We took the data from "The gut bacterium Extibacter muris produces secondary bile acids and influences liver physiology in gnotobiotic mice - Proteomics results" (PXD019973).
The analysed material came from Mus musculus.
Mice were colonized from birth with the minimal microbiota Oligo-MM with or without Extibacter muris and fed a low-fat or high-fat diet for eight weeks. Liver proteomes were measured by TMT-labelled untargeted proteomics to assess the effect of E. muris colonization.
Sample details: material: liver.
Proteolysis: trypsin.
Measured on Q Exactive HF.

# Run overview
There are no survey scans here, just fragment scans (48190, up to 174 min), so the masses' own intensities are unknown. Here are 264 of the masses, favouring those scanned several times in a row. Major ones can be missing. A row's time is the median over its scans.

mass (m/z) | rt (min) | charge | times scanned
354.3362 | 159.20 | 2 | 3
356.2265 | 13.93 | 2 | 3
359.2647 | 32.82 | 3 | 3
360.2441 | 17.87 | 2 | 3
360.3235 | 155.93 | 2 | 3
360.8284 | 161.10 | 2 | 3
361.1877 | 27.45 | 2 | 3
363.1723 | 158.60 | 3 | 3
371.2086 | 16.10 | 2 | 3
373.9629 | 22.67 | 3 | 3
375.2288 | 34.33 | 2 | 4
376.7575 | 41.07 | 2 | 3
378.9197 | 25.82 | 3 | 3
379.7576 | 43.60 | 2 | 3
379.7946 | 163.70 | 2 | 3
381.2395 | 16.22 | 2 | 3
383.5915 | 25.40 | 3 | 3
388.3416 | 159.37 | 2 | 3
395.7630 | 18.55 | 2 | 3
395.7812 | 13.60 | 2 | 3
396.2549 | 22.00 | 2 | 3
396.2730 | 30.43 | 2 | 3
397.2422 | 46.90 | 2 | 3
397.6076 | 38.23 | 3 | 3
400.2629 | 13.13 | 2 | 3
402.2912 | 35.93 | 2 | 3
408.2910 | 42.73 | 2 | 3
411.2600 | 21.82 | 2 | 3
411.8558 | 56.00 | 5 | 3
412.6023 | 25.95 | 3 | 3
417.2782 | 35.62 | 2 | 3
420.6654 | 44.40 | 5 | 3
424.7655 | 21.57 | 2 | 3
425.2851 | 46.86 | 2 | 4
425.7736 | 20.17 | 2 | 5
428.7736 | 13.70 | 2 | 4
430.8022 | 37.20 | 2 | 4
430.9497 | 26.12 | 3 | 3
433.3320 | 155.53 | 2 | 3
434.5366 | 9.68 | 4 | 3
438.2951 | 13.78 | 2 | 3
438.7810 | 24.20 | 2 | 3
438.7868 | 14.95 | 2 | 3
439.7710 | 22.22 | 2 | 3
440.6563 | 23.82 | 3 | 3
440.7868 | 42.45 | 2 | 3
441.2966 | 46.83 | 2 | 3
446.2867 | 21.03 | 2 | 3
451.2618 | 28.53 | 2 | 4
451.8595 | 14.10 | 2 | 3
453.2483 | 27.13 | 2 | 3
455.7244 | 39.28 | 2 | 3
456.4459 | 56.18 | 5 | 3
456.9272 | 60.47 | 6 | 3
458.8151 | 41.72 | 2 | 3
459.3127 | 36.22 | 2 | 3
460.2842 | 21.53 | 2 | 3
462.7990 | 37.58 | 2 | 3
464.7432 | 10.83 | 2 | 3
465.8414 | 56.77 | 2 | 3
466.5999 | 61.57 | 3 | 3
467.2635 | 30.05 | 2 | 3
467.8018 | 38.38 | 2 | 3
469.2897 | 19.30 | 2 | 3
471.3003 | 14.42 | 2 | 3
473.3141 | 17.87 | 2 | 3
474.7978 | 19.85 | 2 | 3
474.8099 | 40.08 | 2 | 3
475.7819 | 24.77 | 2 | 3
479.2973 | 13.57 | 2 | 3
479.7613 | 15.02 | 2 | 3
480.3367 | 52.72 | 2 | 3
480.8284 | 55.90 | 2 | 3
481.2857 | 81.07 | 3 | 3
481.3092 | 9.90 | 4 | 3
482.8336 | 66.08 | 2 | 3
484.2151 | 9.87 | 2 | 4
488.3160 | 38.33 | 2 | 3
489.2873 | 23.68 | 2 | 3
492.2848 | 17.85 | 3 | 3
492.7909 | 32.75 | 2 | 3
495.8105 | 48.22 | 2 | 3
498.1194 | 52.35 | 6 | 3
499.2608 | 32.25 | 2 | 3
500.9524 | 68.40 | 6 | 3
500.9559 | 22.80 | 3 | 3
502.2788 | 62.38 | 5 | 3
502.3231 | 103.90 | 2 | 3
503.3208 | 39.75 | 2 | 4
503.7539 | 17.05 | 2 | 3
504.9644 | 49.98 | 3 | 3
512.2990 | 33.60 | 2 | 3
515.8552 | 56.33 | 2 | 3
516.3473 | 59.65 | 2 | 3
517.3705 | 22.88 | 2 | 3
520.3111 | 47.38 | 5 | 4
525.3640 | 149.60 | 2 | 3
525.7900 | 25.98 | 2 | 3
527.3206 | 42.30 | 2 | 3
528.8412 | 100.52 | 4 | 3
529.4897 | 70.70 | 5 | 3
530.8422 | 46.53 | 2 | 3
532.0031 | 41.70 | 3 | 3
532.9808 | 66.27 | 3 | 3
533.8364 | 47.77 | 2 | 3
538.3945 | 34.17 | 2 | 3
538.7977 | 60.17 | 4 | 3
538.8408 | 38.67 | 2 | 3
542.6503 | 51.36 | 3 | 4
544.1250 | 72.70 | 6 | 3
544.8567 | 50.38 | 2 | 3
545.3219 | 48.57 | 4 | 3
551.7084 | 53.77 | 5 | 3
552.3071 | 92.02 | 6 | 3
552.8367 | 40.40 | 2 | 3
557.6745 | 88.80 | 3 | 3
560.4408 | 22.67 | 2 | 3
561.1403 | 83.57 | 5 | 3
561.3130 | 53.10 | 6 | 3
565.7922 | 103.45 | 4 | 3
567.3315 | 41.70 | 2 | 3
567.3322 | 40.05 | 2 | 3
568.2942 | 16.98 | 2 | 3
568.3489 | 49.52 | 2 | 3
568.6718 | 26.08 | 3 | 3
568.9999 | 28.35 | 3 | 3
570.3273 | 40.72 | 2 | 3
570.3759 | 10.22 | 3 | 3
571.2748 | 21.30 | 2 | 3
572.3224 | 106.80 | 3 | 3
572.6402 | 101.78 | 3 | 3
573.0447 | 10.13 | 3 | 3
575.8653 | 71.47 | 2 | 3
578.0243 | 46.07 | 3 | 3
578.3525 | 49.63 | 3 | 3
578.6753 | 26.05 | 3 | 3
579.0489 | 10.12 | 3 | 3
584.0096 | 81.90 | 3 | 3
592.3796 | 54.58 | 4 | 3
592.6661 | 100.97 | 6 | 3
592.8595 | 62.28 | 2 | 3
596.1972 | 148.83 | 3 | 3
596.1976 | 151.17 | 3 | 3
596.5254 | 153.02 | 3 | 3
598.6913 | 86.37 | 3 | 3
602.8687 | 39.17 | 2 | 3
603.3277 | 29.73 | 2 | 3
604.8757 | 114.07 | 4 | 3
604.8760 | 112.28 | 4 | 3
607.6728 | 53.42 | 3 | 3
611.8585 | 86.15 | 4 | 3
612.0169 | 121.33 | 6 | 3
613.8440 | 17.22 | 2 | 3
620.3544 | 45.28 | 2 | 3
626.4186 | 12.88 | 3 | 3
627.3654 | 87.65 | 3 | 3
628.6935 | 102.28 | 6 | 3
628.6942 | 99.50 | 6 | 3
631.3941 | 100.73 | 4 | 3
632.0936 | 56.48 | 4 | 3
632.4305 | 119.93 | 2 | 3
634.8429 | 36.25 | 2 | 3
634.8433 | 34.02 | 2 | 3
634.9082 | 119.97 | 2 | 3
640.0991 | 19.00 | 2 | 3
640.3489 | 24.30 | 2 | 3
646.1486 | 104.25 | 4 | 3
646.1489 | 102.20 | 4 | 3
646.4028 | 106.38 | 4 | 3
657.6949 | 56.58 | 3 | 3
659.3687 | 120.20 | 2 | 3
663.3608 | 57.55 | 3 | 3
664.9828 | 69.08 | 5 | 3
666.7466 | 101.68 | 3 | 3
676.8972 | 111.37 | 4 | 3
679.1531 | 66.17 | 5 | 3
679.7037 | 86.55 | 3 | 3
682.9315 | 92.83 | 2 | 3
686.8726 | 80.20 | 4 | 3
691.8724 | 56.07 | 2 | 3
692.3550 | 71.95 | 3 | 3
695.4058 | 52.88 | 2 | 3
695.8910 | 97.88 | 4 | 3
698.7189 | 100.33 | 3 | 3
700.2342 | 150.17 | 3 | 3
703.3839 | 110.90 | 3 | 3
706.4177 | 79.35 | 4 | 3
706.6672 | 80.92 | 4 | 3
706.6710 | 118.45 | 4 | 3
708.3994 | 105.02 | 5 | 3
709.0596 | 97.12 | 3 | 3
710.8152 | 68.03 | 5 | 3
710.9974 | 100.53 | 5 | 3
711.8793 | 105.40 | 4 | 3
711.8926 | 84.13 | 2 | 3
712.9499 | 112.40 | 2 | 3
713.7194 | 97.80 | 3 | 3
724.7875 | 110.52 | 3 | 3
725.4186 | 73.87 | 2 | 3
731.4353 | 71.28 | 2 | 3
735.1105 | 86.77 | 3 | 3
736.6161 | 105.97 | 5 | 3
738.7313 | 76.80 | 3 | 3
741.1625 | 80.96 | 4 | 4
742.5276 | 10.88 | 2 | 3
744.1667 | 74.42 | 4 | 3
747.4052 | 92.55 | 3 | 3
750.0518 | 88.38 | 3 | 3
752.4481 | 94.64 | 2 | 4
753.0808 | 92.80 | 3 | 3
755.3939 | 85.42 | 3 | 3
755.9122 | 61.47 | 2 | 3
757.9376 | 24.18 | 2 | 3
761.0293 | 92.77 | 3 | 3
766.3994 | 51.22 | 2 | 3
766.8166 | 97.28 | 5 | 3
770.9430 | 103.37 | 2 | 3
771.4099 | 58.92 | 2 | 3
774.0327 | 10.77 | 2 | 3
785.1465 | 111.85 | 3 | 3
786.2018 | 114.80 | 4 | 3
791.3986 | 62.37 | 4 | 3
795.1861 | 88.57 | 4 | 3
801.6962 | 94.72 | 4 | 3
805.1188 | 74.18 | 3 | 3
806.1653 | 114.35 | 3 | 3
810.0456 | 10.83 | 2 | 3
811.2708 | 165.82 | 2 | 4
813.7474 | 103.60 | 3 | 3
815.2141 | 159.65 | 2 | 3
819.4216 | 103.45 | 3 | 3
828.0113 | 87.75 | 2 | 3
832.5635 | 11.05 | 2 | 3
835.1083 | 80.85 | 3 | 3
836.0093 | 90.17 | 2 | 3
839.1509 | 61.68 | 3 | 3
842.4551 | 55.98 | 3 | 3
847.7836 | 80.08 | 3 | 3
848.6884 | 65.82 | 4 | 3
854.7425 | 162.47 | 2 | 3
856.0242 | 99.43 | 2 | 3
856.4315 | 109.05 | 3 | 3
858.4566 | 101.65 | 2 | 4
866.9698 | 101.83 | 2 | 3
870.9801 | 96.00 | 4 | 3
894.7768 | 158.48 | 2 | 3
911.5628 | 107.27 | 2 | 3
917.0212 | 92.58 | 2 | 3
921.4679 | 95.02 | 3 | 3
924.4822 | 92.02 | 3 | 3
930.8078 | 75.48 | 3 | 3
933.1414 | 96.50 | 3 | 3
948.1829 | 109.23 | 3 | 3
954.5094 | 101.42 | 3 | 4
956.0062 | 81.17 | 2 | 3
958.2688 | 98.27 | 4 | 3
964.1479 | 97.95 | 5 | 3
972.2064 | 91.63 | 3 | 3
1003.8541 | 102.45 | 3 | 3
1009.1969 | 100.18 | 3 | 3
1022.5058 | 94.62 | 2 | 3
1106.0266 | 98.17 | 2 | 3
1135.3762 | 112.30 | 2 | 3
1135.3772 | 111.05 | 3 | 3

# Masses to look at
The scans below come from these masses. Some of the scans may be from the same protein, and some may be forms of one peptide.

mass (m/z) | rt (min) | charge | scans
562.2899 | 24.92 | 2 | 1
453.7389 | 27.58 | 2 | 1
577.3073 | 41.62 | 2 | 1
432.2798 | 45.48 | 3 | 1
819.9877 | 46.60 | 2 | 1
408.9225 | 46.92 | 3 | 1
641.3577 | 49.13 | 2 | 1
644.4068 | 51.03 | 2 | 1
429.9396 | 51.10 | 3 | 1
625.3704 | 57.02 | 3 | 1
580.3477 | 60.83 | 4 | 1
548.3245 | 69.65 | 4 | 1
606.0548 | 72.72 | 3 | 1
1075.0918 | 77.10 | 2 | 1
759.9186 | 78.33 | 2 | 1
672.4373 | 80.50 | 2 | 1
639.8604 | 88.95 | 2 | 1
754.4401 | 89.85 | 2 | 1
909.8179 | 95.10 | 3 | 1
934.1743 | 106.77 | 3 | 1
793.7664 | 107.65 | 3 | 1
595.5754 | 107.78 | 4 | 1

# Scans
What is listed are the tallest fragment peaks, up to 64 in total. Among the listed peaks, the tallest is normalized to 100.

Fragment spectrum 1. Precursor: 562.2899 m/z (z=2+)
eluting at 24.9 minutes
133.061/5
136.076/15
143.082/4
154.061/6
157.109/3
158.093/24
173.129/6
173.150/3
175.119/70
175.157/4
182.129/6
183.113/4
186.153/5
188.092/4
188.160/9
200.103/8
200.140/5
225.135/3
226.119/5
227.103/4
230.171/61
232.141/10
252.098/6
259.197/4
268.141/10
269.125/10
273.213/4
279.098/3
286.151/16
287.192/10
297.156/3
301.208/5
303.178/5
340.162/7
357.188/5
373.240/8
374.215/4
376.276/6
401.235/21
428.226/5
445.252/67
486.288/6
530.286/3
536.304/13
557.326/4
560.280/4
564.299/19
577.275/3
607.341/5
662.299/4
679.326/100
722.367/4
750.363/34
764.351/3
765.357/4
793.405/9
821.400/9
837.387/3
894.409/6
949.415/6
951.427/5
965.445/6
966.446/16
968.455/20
Labelled peaks:
679.326: b4
175.119: y1
445.252: y4
230.171: tag ion
750.363: b5
158.093: y1-NH3
401.235: b2
564.299: b3
286.151: y2-NH3
136.076: imm. Y
536.304: a3
287.192: b1
821.400: b6
793.405: a6
200.103: int(AQ)
373.240: a2
428.226: y4-NH3
303.178: y2
357.188: y3-NH3
722.367: a5
560.280: y5
259.197: a1
374.215: y3
143.082: int(AA)
662.299: b4-NH3
279.098: int(YD)
837.387: y7
157.109: y1-H2O
Likeliest peptide: (tmt)-GNYDAAQR
Match confidence: almost certain

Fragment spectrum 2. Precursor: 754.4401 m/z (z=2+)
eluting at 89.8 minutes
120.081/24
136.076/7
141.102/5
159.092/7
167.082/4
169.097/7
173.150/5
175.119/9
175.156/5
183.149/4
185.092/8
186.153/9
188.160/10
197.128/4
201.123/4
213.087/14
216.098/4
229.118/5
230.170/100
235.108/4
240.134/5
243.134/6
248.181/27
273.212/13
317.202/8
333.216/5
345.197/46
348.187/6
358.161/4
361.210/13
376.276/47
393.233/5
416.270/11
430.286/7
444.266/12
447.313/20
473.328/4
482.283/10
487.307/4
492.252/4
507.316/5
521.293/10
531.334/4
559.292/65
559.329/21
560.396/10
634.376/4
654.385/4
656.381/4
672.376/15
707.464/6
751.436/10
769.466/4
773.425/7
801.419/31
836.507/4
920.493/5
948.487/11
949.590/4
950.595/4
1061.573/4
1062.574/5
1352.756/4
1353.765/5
Labelled peaks:
230.170: tag ion
559.292: b3
376.276: y1
345.197: b1
801.419: b5
120.081: imm. F
447.313: y2
672.376: b4
444.266: b2
948.487: b6
416.270: a2
560.396: y3
317.202: a1
773.425: a5
430.286: y2-NH3
707.464: y4
243.134: int(LE)
229.118: int(DL)
1062.574: b7 13C
920.493: a6
950.595: y6 13C
949.590: y6
1061.573: b7
201.123: int(DL-CO)
836.507: y5
358.161: int(DLE)
Likeliest peptide: (tmt)-DVDLEFLAK(tmt)
Match confidence: almost certain

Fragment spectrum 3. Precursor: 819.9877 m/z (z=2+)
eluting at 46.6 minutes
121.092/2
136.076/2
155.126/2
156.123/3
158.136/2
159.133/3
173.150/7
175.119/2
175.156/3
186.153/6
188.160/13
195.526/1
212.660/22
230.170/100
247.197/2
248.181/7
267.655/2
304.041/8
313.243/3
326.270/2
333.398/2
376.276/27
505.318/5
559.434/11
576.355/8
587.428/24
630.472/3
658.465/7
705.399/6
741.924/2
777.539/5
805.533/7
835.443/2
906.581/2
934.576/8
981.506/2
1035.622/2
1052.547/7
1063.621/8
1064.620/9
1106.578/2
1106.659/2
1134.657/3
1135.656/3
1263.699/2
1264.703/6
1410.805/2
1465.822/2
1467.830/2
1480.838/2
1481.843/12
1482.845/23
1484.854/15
Labelled peaks:
230.170: tag ion
376.276: y1
587.428: b1
559.434: a1
1064.620: b5 13C
576.355: y3
1063.621: b5
934.576: b4
805.533: b3
1052.547: y7
658.465: b2
705.399: y4
777.539: a3
505.318: y2
1135.656: b6 13C
1134.657: b6
630.472: a2
1106.659: a6
1263.699: b7
906.581: a4
981.506: y6
1035.622: a5
Likeliest peptide: (tmt)-K(tmt)AFEEAEK(tmt)
Match confidence: almost certain

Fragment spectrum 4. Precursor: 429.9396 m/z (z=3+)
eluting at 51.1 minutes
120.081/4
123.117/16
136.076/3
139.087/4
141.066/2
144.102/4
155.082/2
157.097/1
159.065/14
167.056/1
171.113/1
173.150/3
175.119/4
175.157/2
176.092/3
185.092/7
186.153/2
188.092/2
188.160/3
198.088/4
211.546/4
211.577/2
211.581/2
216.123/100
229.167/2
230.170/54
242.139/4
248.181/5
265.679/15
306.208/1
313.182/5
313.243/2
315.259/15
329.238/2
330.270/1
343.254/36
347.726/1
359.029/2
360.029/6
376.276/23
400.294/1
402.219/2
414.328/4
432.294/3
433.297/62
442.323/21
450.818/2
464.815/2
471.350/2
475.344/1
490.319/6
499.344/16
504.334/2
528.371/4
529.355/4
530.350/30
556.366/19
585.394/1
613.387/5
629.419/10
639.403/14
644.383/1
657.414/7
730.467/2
Labelled peaks:
433.297: y2
230.170: tag ion
343.254: b1
530.350: y3
376.276: y1
442.323: b2
556.366: b4
499.344: b3
265.679: y3++
315.259: a1
639.403: b5-H2O
629.419: a5
657.414: b5
613.387: y4-H2O
528.371: a4
414.328: a2
155.082: int(PG)
471.350: a3
157.097: int(VG)
Likeliest peptide: (tmt)-LVGGTTPGK(tmt)
Match confidence: almost certain

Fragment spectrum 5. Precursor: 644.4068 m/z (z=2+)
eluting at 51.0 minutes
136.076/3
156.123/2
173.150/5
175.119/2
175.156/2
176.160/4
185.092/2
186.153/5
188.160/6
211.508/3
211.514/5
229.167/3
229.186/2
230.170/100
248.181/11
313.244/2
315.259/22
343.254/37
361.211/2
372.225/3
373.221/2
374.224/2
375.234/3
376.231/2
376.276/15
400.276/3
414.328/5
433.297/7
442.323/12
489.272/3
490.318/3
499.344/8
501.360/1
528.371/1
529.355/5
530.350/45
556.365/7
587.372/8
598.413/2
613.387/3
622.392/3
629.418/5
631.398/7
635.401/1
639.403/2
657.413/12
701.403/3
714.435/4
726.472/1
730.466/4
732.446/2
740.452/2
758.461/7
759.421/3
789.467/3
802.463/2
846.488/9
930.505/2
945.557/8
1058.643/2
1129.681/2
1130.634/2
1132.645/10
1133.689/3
The same neutral mass as scan 4, in a different charge state and at about the same time. The peaks in common include that scan's b1, b2, b3, b4, b5, y1, y2 and y3.
Labelled peaks:
230.170: tag ion
530.350: y3
343.254: b1
315.259: a1
376.276: y1
657.413: b5
442.323: b2
846.488: y7
945.557: y8
499.344: b3
631.398: y4
433.297: y2
556.365: b4
758.461: b6
629.418: a5
414.328: a2
730.466: a6
714.435: y5-H2O
789.467: y6
613.387: y4-H2O
740.452: b6-H2O
732.446: y5
639.403: b5-H2O
635.401: prec-H2O++
528.371: a4
Likeliest peptide: (tmt)-LVGGTTPGK(tmt)
Match confidence: almost certain

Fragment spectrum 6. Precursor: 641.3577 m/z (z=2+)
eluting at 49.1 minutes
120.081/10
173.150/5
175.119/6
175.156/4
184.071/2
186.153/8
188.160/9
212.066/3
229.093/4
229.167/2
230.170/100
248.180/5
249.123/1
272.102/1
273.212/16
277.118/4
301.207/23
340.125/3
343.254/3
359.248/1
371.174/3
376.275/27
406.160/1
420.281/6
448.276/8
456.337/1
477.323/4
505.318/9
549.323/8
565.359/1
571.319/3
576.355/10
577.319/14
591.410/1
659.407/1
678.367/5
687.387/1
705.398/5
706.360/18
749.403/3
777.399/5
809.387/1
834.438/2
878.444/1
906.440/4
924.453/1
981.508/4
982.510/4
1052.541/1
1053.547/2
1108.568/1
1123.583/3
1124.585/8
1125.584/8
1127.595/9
Relative to scan 3, this peptide measures about 357.26 Da lighter. The peaks in common include that scan's y1, y2, y3, y4 and y6. Shifted by that mass: scan 3's b2 to 301.207 (b1 here), b3 to 448.276 (b2 here), b4 to 577.319 (b3 here), b5 to 706.360 (b4 here), b6 to 777.399 (b5 here).
Labelled peaks:
230.170: tag ion
376.275: y1
301.207: b1
706.360: b4
273.212: a1
577.319: b3
576.355: y3
120.081: imm. F
505.318: y2
549.323: a3
448.276: b2
420.281: a2
777.399: b5
705.398: y4
678.367: a4
906.440: b6
982.510: y6 13C
981.508: y6
277.118: int(FE)
749.403: a5
834.438: y5
687.387: y4-H2O
406.160: int(FEE)
878.444: a6
249.123: int(FE-CO)
359.248: y1-NH3
Likeliest peptide: (tmt)-AFEEAEK(tmt)
Match confidence: almost certain

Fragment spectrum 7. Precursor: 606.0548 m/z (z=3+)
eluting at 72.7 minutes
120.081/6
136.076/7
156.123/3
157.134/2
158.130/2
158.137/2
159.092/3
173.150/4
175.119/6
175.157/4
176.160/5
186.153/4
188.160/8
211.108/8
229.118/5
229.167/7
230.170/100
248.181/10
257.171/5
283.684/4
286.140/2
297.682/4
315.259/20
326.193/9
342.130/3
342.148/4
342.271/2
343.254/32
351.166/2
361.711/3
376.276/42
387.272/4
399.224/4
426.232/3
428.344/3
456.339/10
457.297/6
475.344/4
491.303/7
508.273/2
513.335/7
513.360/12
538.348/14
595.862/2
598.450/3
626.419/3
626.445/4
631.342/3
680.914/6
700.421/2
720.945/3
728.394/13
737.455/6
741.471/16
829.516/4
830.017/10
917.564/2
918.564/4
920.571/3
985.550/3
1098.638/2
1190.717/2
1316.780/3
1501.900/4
Labelled peaks:
230.170: tag ion
376.276: y1
343.254: b1
315.259: a1
741.471: b5
538.348: y5++
513.360: b3
456.339: b2
491.303: y2
680.914: y8++
737.455: y9++
399.224: int(IGID)
626.445: b4
720.945: b9++
598.450: a4
428.344: a2
1190.717: y6
595.862: y6++
700.421: int(DINK(tmt))
286.140: int(GID)
Likeliest peptide: (tmt)-IIGIDINK(tmt)DK(tmt)
Match confidence: almost certain

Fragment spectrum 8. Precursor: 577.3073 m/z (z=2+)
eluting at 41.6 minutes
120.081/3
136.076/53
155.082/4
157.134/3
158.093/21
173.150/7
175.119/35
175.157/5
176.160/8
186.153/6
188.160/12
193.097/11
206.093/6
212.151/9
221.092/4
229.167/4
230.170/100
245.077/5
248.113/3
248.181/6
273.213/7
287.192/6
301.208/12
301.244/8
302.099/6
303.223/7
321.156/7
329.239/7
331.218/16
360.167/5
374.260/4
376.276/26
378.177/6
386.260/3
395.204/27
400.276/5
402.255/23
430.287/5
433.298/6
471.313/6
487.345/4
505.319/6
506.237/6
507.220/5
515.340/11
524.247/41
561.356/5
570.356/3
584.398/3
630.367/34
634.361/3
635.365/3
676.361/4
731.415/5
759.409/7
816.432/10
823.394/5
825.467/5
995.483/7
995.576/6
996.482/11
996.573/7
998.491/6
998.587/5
Labelled peaks:
230.170: tag ion
136.076: imm. Y
524.247: y4
175.119: y1
630.367: b4
395.204: y3
402.255: b2
158.093: y1-NH3
331.218: b1
193.097: int(GY-CO)
515.340: b3
816.432: b6
303.223: a1
759.409: b5
321.156: y2-NH3
506.237: y4-H2O
378.177: y3-NH3
302.099: int(DEG)
731.415: a5
245.077: int(DE)
507.220: y4-NH3
823.394: y7
374.260: a2
221.092: int(GY)
487.345: a3
Likeliest peptide: (tmt)-TAIDEGYR
Match confidence: almost certain

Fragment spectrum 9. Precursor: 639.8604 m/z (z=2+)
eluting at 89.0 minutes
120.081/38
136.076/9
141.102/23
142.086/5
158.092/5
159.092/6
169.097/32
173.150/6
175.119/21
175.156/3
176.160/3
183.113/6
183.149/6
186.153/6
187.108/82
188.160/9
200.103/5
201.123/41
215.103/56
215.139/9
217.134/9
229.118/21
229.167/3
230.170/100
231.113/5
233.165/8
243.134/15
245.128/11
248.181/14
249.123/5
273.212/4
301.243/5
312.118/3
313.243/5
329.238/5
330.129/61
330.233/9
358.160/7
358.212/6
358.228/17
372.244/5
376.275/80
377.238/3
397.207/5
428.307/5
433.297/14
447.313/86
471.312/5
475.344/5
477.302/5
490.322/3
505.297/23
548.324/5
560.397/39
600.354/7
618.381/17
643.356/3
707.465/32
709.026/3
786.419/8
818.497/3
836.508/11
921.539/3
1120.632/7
Against scan 2, this peptide measures about 229.16 Da lighter. Shared peaks include scan 2's y1, y2, y3, y4 and y5. Moved by the same mass: scan 2's b2 to 215.103, b3 to 330.129.
Labelled peaks:
230.170: tag ion
447.313: y2
187.108: a2
376.275: y1
330.129: b3
215.103: b2
201.123: int(DL-CO)
560.397: y3
120.081: imm. F
707.465: y4
229.118: int(DL)
243.134: int(LE)
836.508: y5
215.139: int(LE-CO)
358.160: int(DLE)
312.118: b3-H2O
818.497: y5-H2O
Likeliest peptide: DVDLEFLAK(tmt)
Match confidence: almost certain

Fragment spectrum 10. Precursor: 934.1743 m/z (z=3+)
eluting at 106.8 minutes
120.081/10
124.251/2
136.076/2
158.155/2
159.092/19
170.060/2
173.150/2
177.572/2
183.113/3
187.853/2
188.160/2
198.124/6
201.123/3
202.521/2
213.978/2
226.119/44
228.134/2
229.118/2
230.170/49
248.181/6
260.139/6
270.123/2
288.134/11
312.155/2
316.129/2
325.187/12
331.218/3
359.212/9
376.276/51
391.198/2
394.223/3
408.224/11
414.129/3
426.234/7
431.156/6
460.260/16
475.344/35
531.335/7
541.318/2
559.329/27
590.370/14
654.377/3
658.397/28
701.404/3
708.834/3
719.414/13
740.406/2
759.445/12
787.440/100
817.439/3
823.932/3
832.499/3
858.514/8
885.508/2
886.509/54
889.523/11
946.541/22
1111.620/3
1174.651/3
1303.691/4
Labelled peaks:
787.440: b5
886.509: b6
376.276: y1
230.170: tag ion
226.119: int(PQ)
475.344: y2
658.397: b4
559.329: b3
946.541: y7
159.092: imm. W
460.260: b2
590.370: y3
719.414: y4
325.187: int(VPQ)
759.445: a5
889.523: y6
288.134: int(TW)
359.212: b1
858.514: a6
426.234: int(PQVT)
531.335: a3
260.139: int(TW-CO)
431.156: int(WED)
198.124: int(PQ-CO)
1303.691: y10
183.113: int(TV-H2O)
1174.651: y9
832.499: y5
201.123: int(TV)
1111.620: b8
331.218: a1
701.404: y4-H2O
229.118: int(VE)
270.123: int(TW-H2O)
541.318: b3-H2O
316.129: int(WE)
228.134: int(QV)
Likeliest peptide: (tmt)-ETVVEVPQVTWEDIGGLEDVK(tmt)
Match confidence: almost certain

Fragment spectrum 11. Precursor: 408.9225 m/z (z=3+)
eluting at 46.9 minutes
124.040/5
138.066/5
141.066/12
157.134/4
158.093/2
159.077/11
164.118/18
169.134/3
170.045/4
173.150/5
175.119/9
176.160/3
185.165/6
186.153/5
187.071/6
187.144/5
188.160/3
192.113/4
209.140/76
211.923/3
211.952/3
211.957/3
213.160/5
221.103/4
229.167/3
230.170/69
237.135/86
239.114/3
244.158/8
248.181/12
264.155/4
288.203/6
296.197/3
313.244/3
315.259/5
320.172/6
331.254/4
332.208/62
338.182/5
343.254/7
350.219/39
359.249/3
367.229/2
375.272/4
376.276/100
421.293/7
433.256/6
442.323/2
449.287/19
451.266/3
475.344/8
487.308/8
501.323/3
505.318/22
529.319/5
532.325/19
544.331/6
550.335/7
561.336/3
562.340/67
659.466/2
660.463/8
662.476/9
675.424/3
Labelled peaks:
376.276: y1
237.135: b2
209.140: a2
230.170: tag ion
562.340: y3
350.219: b3
505.318: y2
532.325: b5-H2O
449.287: b4
159.077: int(GE-CO)
244.158: y2-H2O++
487.308: y2-H2O
550.335: b5
421.293: a4
185.165: int(VL-CO)
544.331: y3-H2O
187.071: int(GE)
213.160: int(VL)
359.249: y1-NH3
675.424: y4
Likeliest peptide: HVLVTLGEK(tmt)
Match confidence: almost certain

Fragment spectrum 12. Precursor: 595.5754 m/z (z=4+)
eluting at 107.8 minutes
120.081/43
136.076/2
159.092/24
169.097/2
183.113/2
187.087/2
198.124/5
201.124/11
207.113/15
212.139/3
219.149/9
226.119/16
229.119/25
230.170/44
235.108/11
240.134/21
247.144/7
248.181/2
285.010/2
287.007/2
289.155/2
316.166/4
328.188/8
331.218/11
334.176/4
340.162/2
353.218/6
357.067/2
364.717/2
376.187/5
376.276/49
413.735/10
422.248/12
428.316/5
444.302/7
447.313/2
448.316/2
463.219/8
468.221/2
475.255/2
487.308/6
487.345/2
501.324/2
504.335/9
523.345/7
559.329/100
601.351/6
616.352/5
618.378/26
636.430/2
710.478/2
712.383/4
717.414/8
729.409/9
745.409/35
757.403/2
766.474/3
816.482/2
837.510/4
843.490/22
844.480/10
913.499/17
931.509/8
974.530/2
Labelled peaks:
559.329: b3
376.276: y1
230.170: tag ion
120.081: imm. F
745.409: b4
618.378: y3
229.119: int(ID)
159.092: imm. W
843.490: y5
913.499: b6-H2O
226.119: int(PQ)
207.113: int(SF-CO)
422.248: y5++
235.108: int(SF)
331.218: b1
201.124: int(ID-CO)
413.735: y5-NH3++
844.480: b5
729.409: y4-NH3
219.149: int(FV-CO)
504.335: y2
328.188: int(VEV)
717.414: a4
931.509: b6
463.219: int(SFVE)
444.302: b2
247.144: int(FV)
601.351: y3-NH3
487.308: y2-NH3
198.124: int(PQ-CO)
376.187: int(FVE)
334.176: int(VSF)
316.166: int(VSF-H2O)
816.482: a5
340.162: int(PQN)
475.255: int(FVEV)
974.530: y6
468.221: int(PQNQ)
Likeliest peptide: (tmt)-TIDWVSFVEVMPQNQK(tmt)
Match confidence: almost certain

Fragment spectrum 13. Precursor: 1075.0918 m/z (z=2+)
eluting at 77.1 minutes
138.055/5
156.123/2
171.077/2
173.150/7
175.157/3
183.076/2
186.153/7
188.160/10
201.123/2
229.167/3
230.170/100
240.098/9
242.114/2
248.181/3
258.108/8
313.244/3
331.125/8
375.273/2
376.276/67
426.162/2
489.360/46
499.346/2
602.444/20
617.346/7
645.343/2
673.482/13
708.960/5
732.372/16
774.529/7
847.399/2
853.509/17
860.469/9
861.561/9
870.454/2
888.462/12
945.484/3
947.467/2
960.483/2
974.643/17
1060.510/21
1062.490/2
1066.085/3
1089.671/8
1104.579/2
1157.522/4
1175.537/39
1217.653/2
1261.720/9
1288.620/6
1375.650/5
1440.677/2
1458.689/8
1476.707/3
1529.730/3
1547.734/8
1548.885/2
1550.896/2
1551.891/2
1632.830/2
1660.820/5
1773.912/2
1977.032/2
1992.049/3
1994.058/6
Labelled peaks:
230.170: tag ion
376.276: y1
489.360: y2
1175.537: b10
1060.510: b9
602.444: y3
853.509: y12++
974.643: y7
673.482: y4
888.462: b7
1261.720: y10
860.469: a7
240.098: b3-H2O
861.561: y6
258.108: b3
1547.734: b14
331.125: int(SGAD)
1089.671: y8
1458.689: b13-H2O
774.529: y5
617.346: int(DSK(tmt)G)
1288.620: b11
1375.650: b12
1660.820: b15
1157.522: b10-H2O
945.484: b8
1476.707: b13
1529.730: b14-H2O
1066.085: prec-H2O++
870.454: b7-H2O
645.343: int(K(tmt)GDD)
1773.912: b16
201.123: int(LS)
426.162: b5-H2O
1632.830: a15
183.076: b2-H2O
Likeliest peptide: (ac)-ASGADSK(tmt)GDDLSTAILK(tmt)
Match confidence: almost certain

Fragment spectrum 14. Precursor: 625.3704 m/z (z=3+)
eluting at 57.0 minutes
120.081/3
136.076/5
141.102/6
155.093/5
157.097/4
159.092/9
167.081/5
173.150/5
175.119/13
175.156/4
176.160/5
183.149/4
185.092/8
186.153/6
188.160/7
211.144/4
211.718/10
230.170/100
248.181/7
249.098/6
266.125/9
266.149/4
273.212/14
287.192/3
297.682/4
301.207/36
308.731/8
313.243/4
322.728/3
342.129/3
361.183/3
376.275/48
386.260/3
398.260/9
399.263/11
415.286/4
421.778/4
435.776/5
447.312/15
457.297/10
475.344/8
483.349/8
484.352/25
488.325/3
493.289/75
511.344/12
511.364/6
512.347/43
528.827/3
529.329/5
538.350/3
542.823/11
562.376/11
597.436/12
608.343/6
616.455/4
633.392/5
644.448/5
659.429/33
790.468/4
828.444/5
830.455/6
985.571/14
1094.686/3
Labelled peaks:
230.170: tag ion
493.289: b5++
376.275: y1
659.429: y4
985.571: b5
542.823: b6++
562.376: y3
475.344: y2
608.343: b7++
644.448: b2
435.776: b4++
790.468: y5
616.455: a2
342.129: int(PED)
322.728: b2++
287.192: b1
Likeliest peptide: (tmt)-GK(tmt)PEDVMPSVK(tmt)
Match confidence: almost certain

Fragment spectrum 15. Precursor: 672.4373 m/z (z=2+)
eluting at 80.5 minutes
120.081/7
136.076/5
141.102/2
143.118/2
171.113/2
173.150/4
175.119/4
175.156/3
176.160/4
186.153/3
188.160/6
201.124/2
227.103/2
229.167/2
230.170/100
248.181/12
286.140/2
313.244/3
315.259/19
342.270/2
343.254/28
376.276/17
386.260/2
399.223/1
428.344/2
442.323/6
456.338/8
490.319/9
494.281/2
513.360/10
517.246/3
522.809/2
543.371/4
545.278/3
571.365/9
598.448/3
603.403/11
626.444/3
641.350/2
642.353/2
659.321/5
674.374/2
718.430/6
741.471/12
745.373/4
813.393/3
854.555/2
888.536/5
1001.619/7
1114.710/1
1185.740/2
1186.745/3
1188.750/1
Relative to scan 7, the neutral mass is about 472.28 Da lighter. The peaks in common include that scan's b1, b2, b3, b4, b5 and y1. Moved by the same mass: that scan's y6 to 718.430 (y4 here).
Labelled peaks:
230.170: tag ion
343.254: b1
315.259: a1
376.276: y1
741.471: b5
603.403: y3
513.360: b3
490.319: y2
456.338: b2
1001.619: y7
718.430: y4
888.536: y6
626.444: b4
598.448: a4
286.140: int(GID)
428.344: a2
854.555: b6
399.223: int(IGID)
Likeliest peptide: (tmt)-IIGIDINK(tmt)
Match confidence: almost certain

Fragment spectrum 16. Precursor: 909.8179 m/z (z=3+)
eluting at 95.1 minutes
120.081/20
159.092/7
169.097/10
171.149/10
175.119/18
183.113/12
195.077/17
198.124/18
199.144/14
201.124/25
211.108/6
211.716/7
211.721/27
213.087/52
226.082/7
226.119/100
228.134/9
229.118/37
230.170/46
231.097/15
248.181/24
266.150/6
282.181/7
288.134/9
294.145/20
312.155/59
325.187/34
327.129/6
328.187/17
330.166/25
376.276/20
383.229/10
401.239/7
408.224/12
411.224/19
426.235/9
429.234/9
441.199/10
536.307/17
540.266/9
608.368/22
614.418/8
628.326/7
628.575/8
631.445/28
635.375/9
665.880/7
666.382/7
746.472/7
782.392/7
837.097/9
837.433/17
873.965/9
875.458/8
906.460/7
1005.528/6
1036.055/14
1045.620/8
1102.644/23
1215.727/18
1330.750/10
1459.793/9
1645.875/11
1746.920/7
Labelled peaks:
312.155: b3-H2O
213.087: b2-H2O
230.170: tag ion
325.187: int(VPQ)
631.445: y3
330.166: b3
1102.644: y8
608.368: y9++
411.224: b4-H2O
1215.727: y9
175.119: y1
328.187: int(VVE)
231.097: b2
1036.055: y16++
1645.875: y12
1330.750: y10
1459.793: y11
429.234: b4
426.235: int(PQVT)
540.266: b5-H2O
873.965: y13++
228.134: int(IGG)
614.418: y3-NH3
1045.620: y7
159.092: imm. W
1746.920: y13
666.382: y10++ 13C
665.880: y10++
401.239: a4
746.472: y4
Likeliest peptide: ETVVEVPQVTWEDIGGLEDVK(tmt)R
Match confidence: almost certain

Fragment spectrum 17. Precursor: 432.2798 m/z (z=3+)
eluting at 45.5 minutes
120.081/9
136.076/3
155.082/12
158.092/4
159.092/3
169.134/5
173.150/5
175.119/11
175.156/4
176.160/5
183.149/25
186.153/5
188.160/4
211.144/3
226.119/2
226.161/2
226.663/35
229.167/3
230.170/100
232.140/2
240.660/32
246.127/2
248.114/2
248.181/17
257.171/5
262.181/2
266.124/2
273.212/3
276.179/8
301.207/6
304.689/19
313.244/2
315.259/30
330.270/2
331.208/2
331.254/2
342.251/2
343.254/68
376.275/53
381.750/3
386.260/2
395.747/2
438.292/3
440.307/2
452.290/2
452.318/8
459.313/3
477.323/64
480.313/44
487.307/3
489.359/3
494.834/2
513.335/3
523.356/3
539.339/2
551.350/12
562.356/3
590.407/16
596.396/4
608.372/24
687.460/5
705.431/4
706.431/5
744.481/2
Labelled peaks:
230.170: tag ion
343.254: b1
477.323: y2
376.275: y1
480.313: b2
240.660: b2++
315.259: a1
183.149: int(PI-CO)
608.372: b4
304.689: b4++
590.407: y3
155.082: int(GP)
551.350: b3
276.179: b3++
452.318: a2
687.460: y4
705.431: b5
523.356: a3
211.144: int(PI)
459.313: y2-H2O
266.124: int(HAG)
744.481: y5
226.119: int(AGP)
Likeliest peptide: (tmt)-IHAGPITK(tmt)
Match confidence: almost certain

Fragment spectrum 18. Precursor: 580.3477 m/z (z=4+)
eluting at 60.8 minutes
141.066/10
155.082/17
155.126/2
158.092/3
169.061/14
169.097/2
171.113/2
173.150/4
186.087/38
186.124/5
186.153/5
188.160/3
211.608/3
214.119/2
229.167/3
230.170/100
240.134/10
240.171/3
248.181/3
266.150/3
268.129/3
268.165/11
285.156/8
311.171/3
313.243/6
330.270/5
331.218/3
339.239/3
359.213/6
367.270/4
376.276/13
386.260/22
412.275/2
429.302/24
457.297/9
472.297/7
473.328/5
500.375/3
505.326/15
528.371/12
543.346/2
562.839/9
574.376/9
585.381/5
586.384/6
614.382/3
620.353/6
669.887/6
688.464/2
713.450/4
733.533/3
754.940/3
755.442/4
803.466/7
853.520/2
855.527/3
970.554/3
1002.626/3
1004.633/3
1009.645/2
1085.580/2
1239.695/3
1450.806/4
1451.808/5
Labelled peaks:
230.170: tag ion
186.087: b2
505.326: y4++
169.061: b2-NH3
376.276: y1
528.371: int(VAK(tmt))
268.165: int(PGL)
562.839: y5++
285.156: b3
803.466: y10++
620.353: y6++
669.887: y7++
367.270: y2++
755.442: y9++ 13C
713.450: b5
754.940: y9++
268.129: b3-NH3
1239.695: y6
733.533: y2
158.092: a2
1009.645: y4
Likeliest peptide: ANVAK(tmt)PGLVDDFEK(tmt)K(tmt)
Match confidence: almost certain

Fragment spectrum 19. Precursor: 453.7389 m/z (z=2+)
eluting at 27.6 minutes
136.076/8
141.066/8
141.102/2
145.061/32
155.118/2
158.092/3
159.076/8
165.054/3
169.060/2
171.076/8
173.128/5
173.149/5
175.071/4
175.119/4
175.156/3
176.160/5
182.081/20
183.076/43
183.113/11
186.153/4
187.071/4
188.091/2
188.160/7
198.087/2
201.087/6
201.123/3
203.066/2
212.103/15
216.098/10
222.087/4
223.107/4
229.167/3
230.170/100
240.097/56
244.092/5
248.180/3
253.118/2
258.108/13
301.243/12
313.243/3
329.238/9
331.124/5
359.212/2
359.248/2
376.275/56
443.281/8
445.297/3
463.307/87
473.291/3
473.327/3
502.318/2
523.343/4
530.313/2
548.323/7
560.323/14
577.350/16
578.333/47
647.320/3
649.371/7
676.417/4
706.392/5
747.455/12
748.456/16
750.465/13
Labelled peaks:
230.170: tag ion
463.307: y2
240.097: b3-H2O
376.275: y1
578.333: y3
183.076: b2-H2O
145.061: int(SG)
560.323: y3-H2O
258.108: b3
216.098: int(SGA)
159.076: int(AD-CO)
649.371: y4
201.087: b2
706.392: y5
331.124: int(SGAD)
244.092: int(GAD)
187.071: int(AD)
175.071: int(DS-CO)
445.297: y2-H2O
203.066: int(DS)
198.087: int(SGA-H2O)
359.248: y1-NH3
Likeliest peptide: (ac)-ASGADSK(tmt)
Match confidence: more likely than not

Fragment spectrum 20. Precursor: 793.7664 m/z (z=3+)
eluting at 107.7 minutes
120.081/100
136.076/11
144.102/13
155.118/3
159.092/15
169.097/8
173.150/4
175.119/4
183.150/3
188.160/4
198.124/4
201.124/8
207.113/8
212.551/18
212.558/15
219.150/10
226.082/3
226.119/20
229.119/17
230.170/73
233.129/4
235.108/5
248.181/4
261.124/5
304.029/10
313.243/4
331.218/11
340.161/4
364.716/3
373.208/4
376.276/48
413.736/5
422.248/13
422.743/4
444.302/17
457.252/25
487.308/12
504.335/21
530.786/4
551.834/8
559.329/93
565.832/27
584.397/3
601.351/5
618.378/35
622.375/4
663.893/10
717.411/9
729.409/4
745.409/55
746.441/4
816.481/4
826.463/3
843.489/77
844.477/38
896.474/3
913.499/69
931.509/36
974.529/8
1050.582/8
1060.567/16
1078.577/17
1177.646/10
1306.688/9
Same neutral mass as scan 12, in a different charge state and at about the same time. Recurring here: scan 12's b5, b6, y1, y2, y3, y5, y5++ and y6.
Labelled peaks:
120.081: imm. F
559.329: b3
843.489: y5
230.170: tag ion
913.499: b6-H2O
745.409: b4
376.276: y1
844.477: b5
931.509: b6
618.378: y3
504.335: y2
226.119: int(PQ)
229.119: int(ID)
444.302: b2
1078.577: b7
1060.567: b7-H2O
159.092: imm. W
422.248: y5++
487.308: y2-NH3
331.218: b1
1177.646: b8
1306.688: b9
717.411: a4
1050.582: a7
974.529: y6
207.113: int(SF-CO)
201.124: int(ID-CO)
413.736: y5-NH3++
601.351: y3-NH3
235.108: int(SF)
340.161: int(PQN)
198.124: int(PQ-CO)
729.409: y4-NH3
746.441: y4
816.481: a5
826.463: b5-H2O
Likeliest peptide: (tmt)-TIDWVSFVEVMPQNQK(tmt)
Match confidence: almost certain

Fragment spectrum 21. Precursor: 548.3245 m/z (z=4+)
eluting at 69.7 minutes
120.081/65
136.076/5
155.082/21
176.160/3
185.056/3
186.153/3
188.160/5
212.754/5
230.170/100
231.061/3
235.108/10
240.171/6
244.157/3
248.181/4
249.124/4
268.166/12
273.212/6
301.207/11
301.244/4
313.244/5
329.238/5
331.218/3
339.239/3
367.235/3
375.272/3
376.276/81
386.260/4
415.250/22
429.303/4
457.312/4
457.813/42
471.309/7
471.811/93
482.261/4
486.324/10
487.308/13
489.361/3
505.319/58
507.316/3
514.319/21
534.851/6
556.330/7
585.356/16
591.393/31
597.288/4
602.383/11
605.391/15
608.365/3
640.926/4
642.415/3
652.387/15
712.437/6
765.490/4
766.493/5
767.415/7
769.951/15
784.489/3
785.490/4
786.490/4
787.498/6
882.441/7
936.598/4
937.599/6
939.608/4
Labelled peaks:
230.170: tag ion
471.811: b5++
376.276: y1
120.081: imm. F
505.319: y2
415.250: b2
514.319: b3
155.082: int(PG)
585.356: b4
652.387: y3
605.391: b8++
769.951: b11++
487.308: y2-H2O
268.166: int(PGL)
301.207: b1
486.324: a3
767.415: y4
882.441: y5
273.212: a1
712.437: b10++
482.261: int(PGLVD)
429.303: int(AK(tmt))
597.288: int(PGLVDD)
367.235: int(PGLV)
642.415: int(NVAK(tmt))
244.157: y2-H2O++
231.061: int(DD)
Likeliest peptide: (tmt)-ANVAK(tmt)PGLVDDFEK(tmt)
Match confidence: almost certain

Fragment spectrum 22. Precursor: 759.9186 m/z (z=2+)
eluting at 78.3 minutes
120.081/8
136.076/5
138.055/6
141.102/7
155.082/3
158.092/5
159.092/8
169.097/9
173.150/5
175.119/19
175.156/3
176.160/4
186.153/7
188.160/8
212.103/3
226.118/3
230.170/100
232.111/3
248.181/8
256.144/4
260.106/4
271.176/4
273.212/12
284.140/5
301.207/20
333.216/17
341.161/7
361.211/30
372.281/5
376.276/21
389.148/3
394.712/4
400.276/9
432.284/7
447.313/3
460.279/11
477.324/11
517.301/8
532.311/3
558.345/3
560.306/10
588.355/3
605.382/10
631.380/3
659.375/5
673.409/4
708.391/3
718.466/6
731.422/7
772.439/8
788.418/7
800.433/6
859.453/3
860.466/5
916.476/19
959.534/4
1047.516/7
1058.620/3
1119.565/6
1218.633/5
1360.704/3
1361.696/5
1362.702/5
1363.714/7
Labelled peaks:
230.170: tag ion
301.207: b1
175.119: y1
916.476: b7
273.212: a1
560.306: b3
400.276: b2
788.418: b5
731.422: y7
1047.516: b8
1119.565: y10
158.092: y1-NH3
372.281: a2
860.466: y8
659.375: b4
1218.633: y11
260.106: int(AGM)
271.176: y2-NH3
959.534: y9
532.311: a3
859.453: b6
389.148: int(C(cam)VE)
631.380: a4
Likeliest peptide: (tmt)-AVC(cam)VEAGMIALR
Match confidence: almost certain

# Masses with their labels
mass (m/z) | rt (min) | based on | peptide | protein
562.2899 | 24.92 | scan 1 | (tmt)-GNYDAAQR | Saa1 (or a close relative)
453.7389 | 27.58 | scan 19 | (ac)-ASGADSK(tmt) (uncertain) | Vcp, if the peptide is right
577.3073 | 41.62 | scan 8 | (tmt)-TAIDEGYR | Akr1d1
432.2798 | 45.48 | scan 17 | (tmt)-IHAGPITK(tmt) | Psmc6
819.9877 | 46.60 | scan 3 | (tmt)-K(tmt)AFEEAEK(tmt) | Vcp
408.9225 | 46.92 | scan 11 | HVLVTLGEK(tmt) | Myl6
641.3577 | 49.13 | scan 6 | (tmt)-AFEEAEK(tmt) | Vcp
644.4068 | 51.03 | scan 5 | (tmt)-LVGGTTPGK(tmt) | Suclg1
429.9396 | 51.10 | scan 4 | (tmt)-LVGGTTPGK(tmt) | Suclg1
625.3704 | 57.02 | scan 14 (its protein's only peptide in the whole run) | (tmt)-GK(tmt)PEDVMPSVK(tmt) | Ubfd1 (rests on one peptide)
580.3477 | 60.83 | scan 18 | ANVAK(tmt)PGLVDDFEK(tmt)K(tmt) | Atp5pd
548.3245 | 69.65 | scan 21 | (tmt)-ANVAK(tmt)PGLVDDFEK(tmt) | Atp5pd
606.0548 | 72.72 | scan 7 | (tmt)-IIGIDINK(tmt)DK(tmt) | Adh5 (or a close relative)
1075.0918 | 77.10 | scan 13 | (ac)-ASGADSK(tmt)GDDLSTAILK(tmt) | Vcp
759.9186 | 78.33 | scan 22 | (tmt)-AVC(cam)VEAGMIALR | Psmc3
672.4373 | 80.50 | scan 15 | (tmt)-IIGIDINK(tmt) | Adh5 (or a close relative)
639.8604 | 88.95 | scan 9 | DVDLEFLAK(tmt) | Vcp
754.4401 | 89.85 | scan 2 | (tmt)-DVDLEFLAK(tmt) | Vcp
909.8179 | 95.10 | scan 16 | ETVVEVPQVTWEDIGGLEDVK(tmt)R | Vcp
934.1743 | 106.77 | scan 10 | (tmt)-ETVVEVPQVTWEDIGGLEDVK(tmt) | Vcp
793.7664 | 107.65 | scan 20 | (tmt)-TIDWVSFVEVMPQNQK(tmt) | Atp5pd
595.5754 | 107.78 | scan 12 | (tmt)-TIDWVSFVEVMPQNQK(tmt) | Atp5pd

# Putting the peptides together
- Scans 2, 3, 6, 9, 10, 13 and 16: 6 peptides of Transitional endoplasmic reticulum ATPase (Vcp, Q01853). These scans cover residues 2-18, 288-295, 466-487 and 669-677 of its 806 residues. Scan 19 may belong here too.
- Scans 7 and 15: 2 peptides of Alcohol dehydrogenase class-3 (Adh5, P28474). These scans cover residues 219-228 of its 374 residues. Each could also come from a close relative.
- Scans 12, 18, 20 and 21: 3 peptides of ATP synthase peripheral stalk subunit d, mitochondrial (Atp5pd, Q9DCX2). These scans cover residues 10-25 and 59-73 of its 161 residues.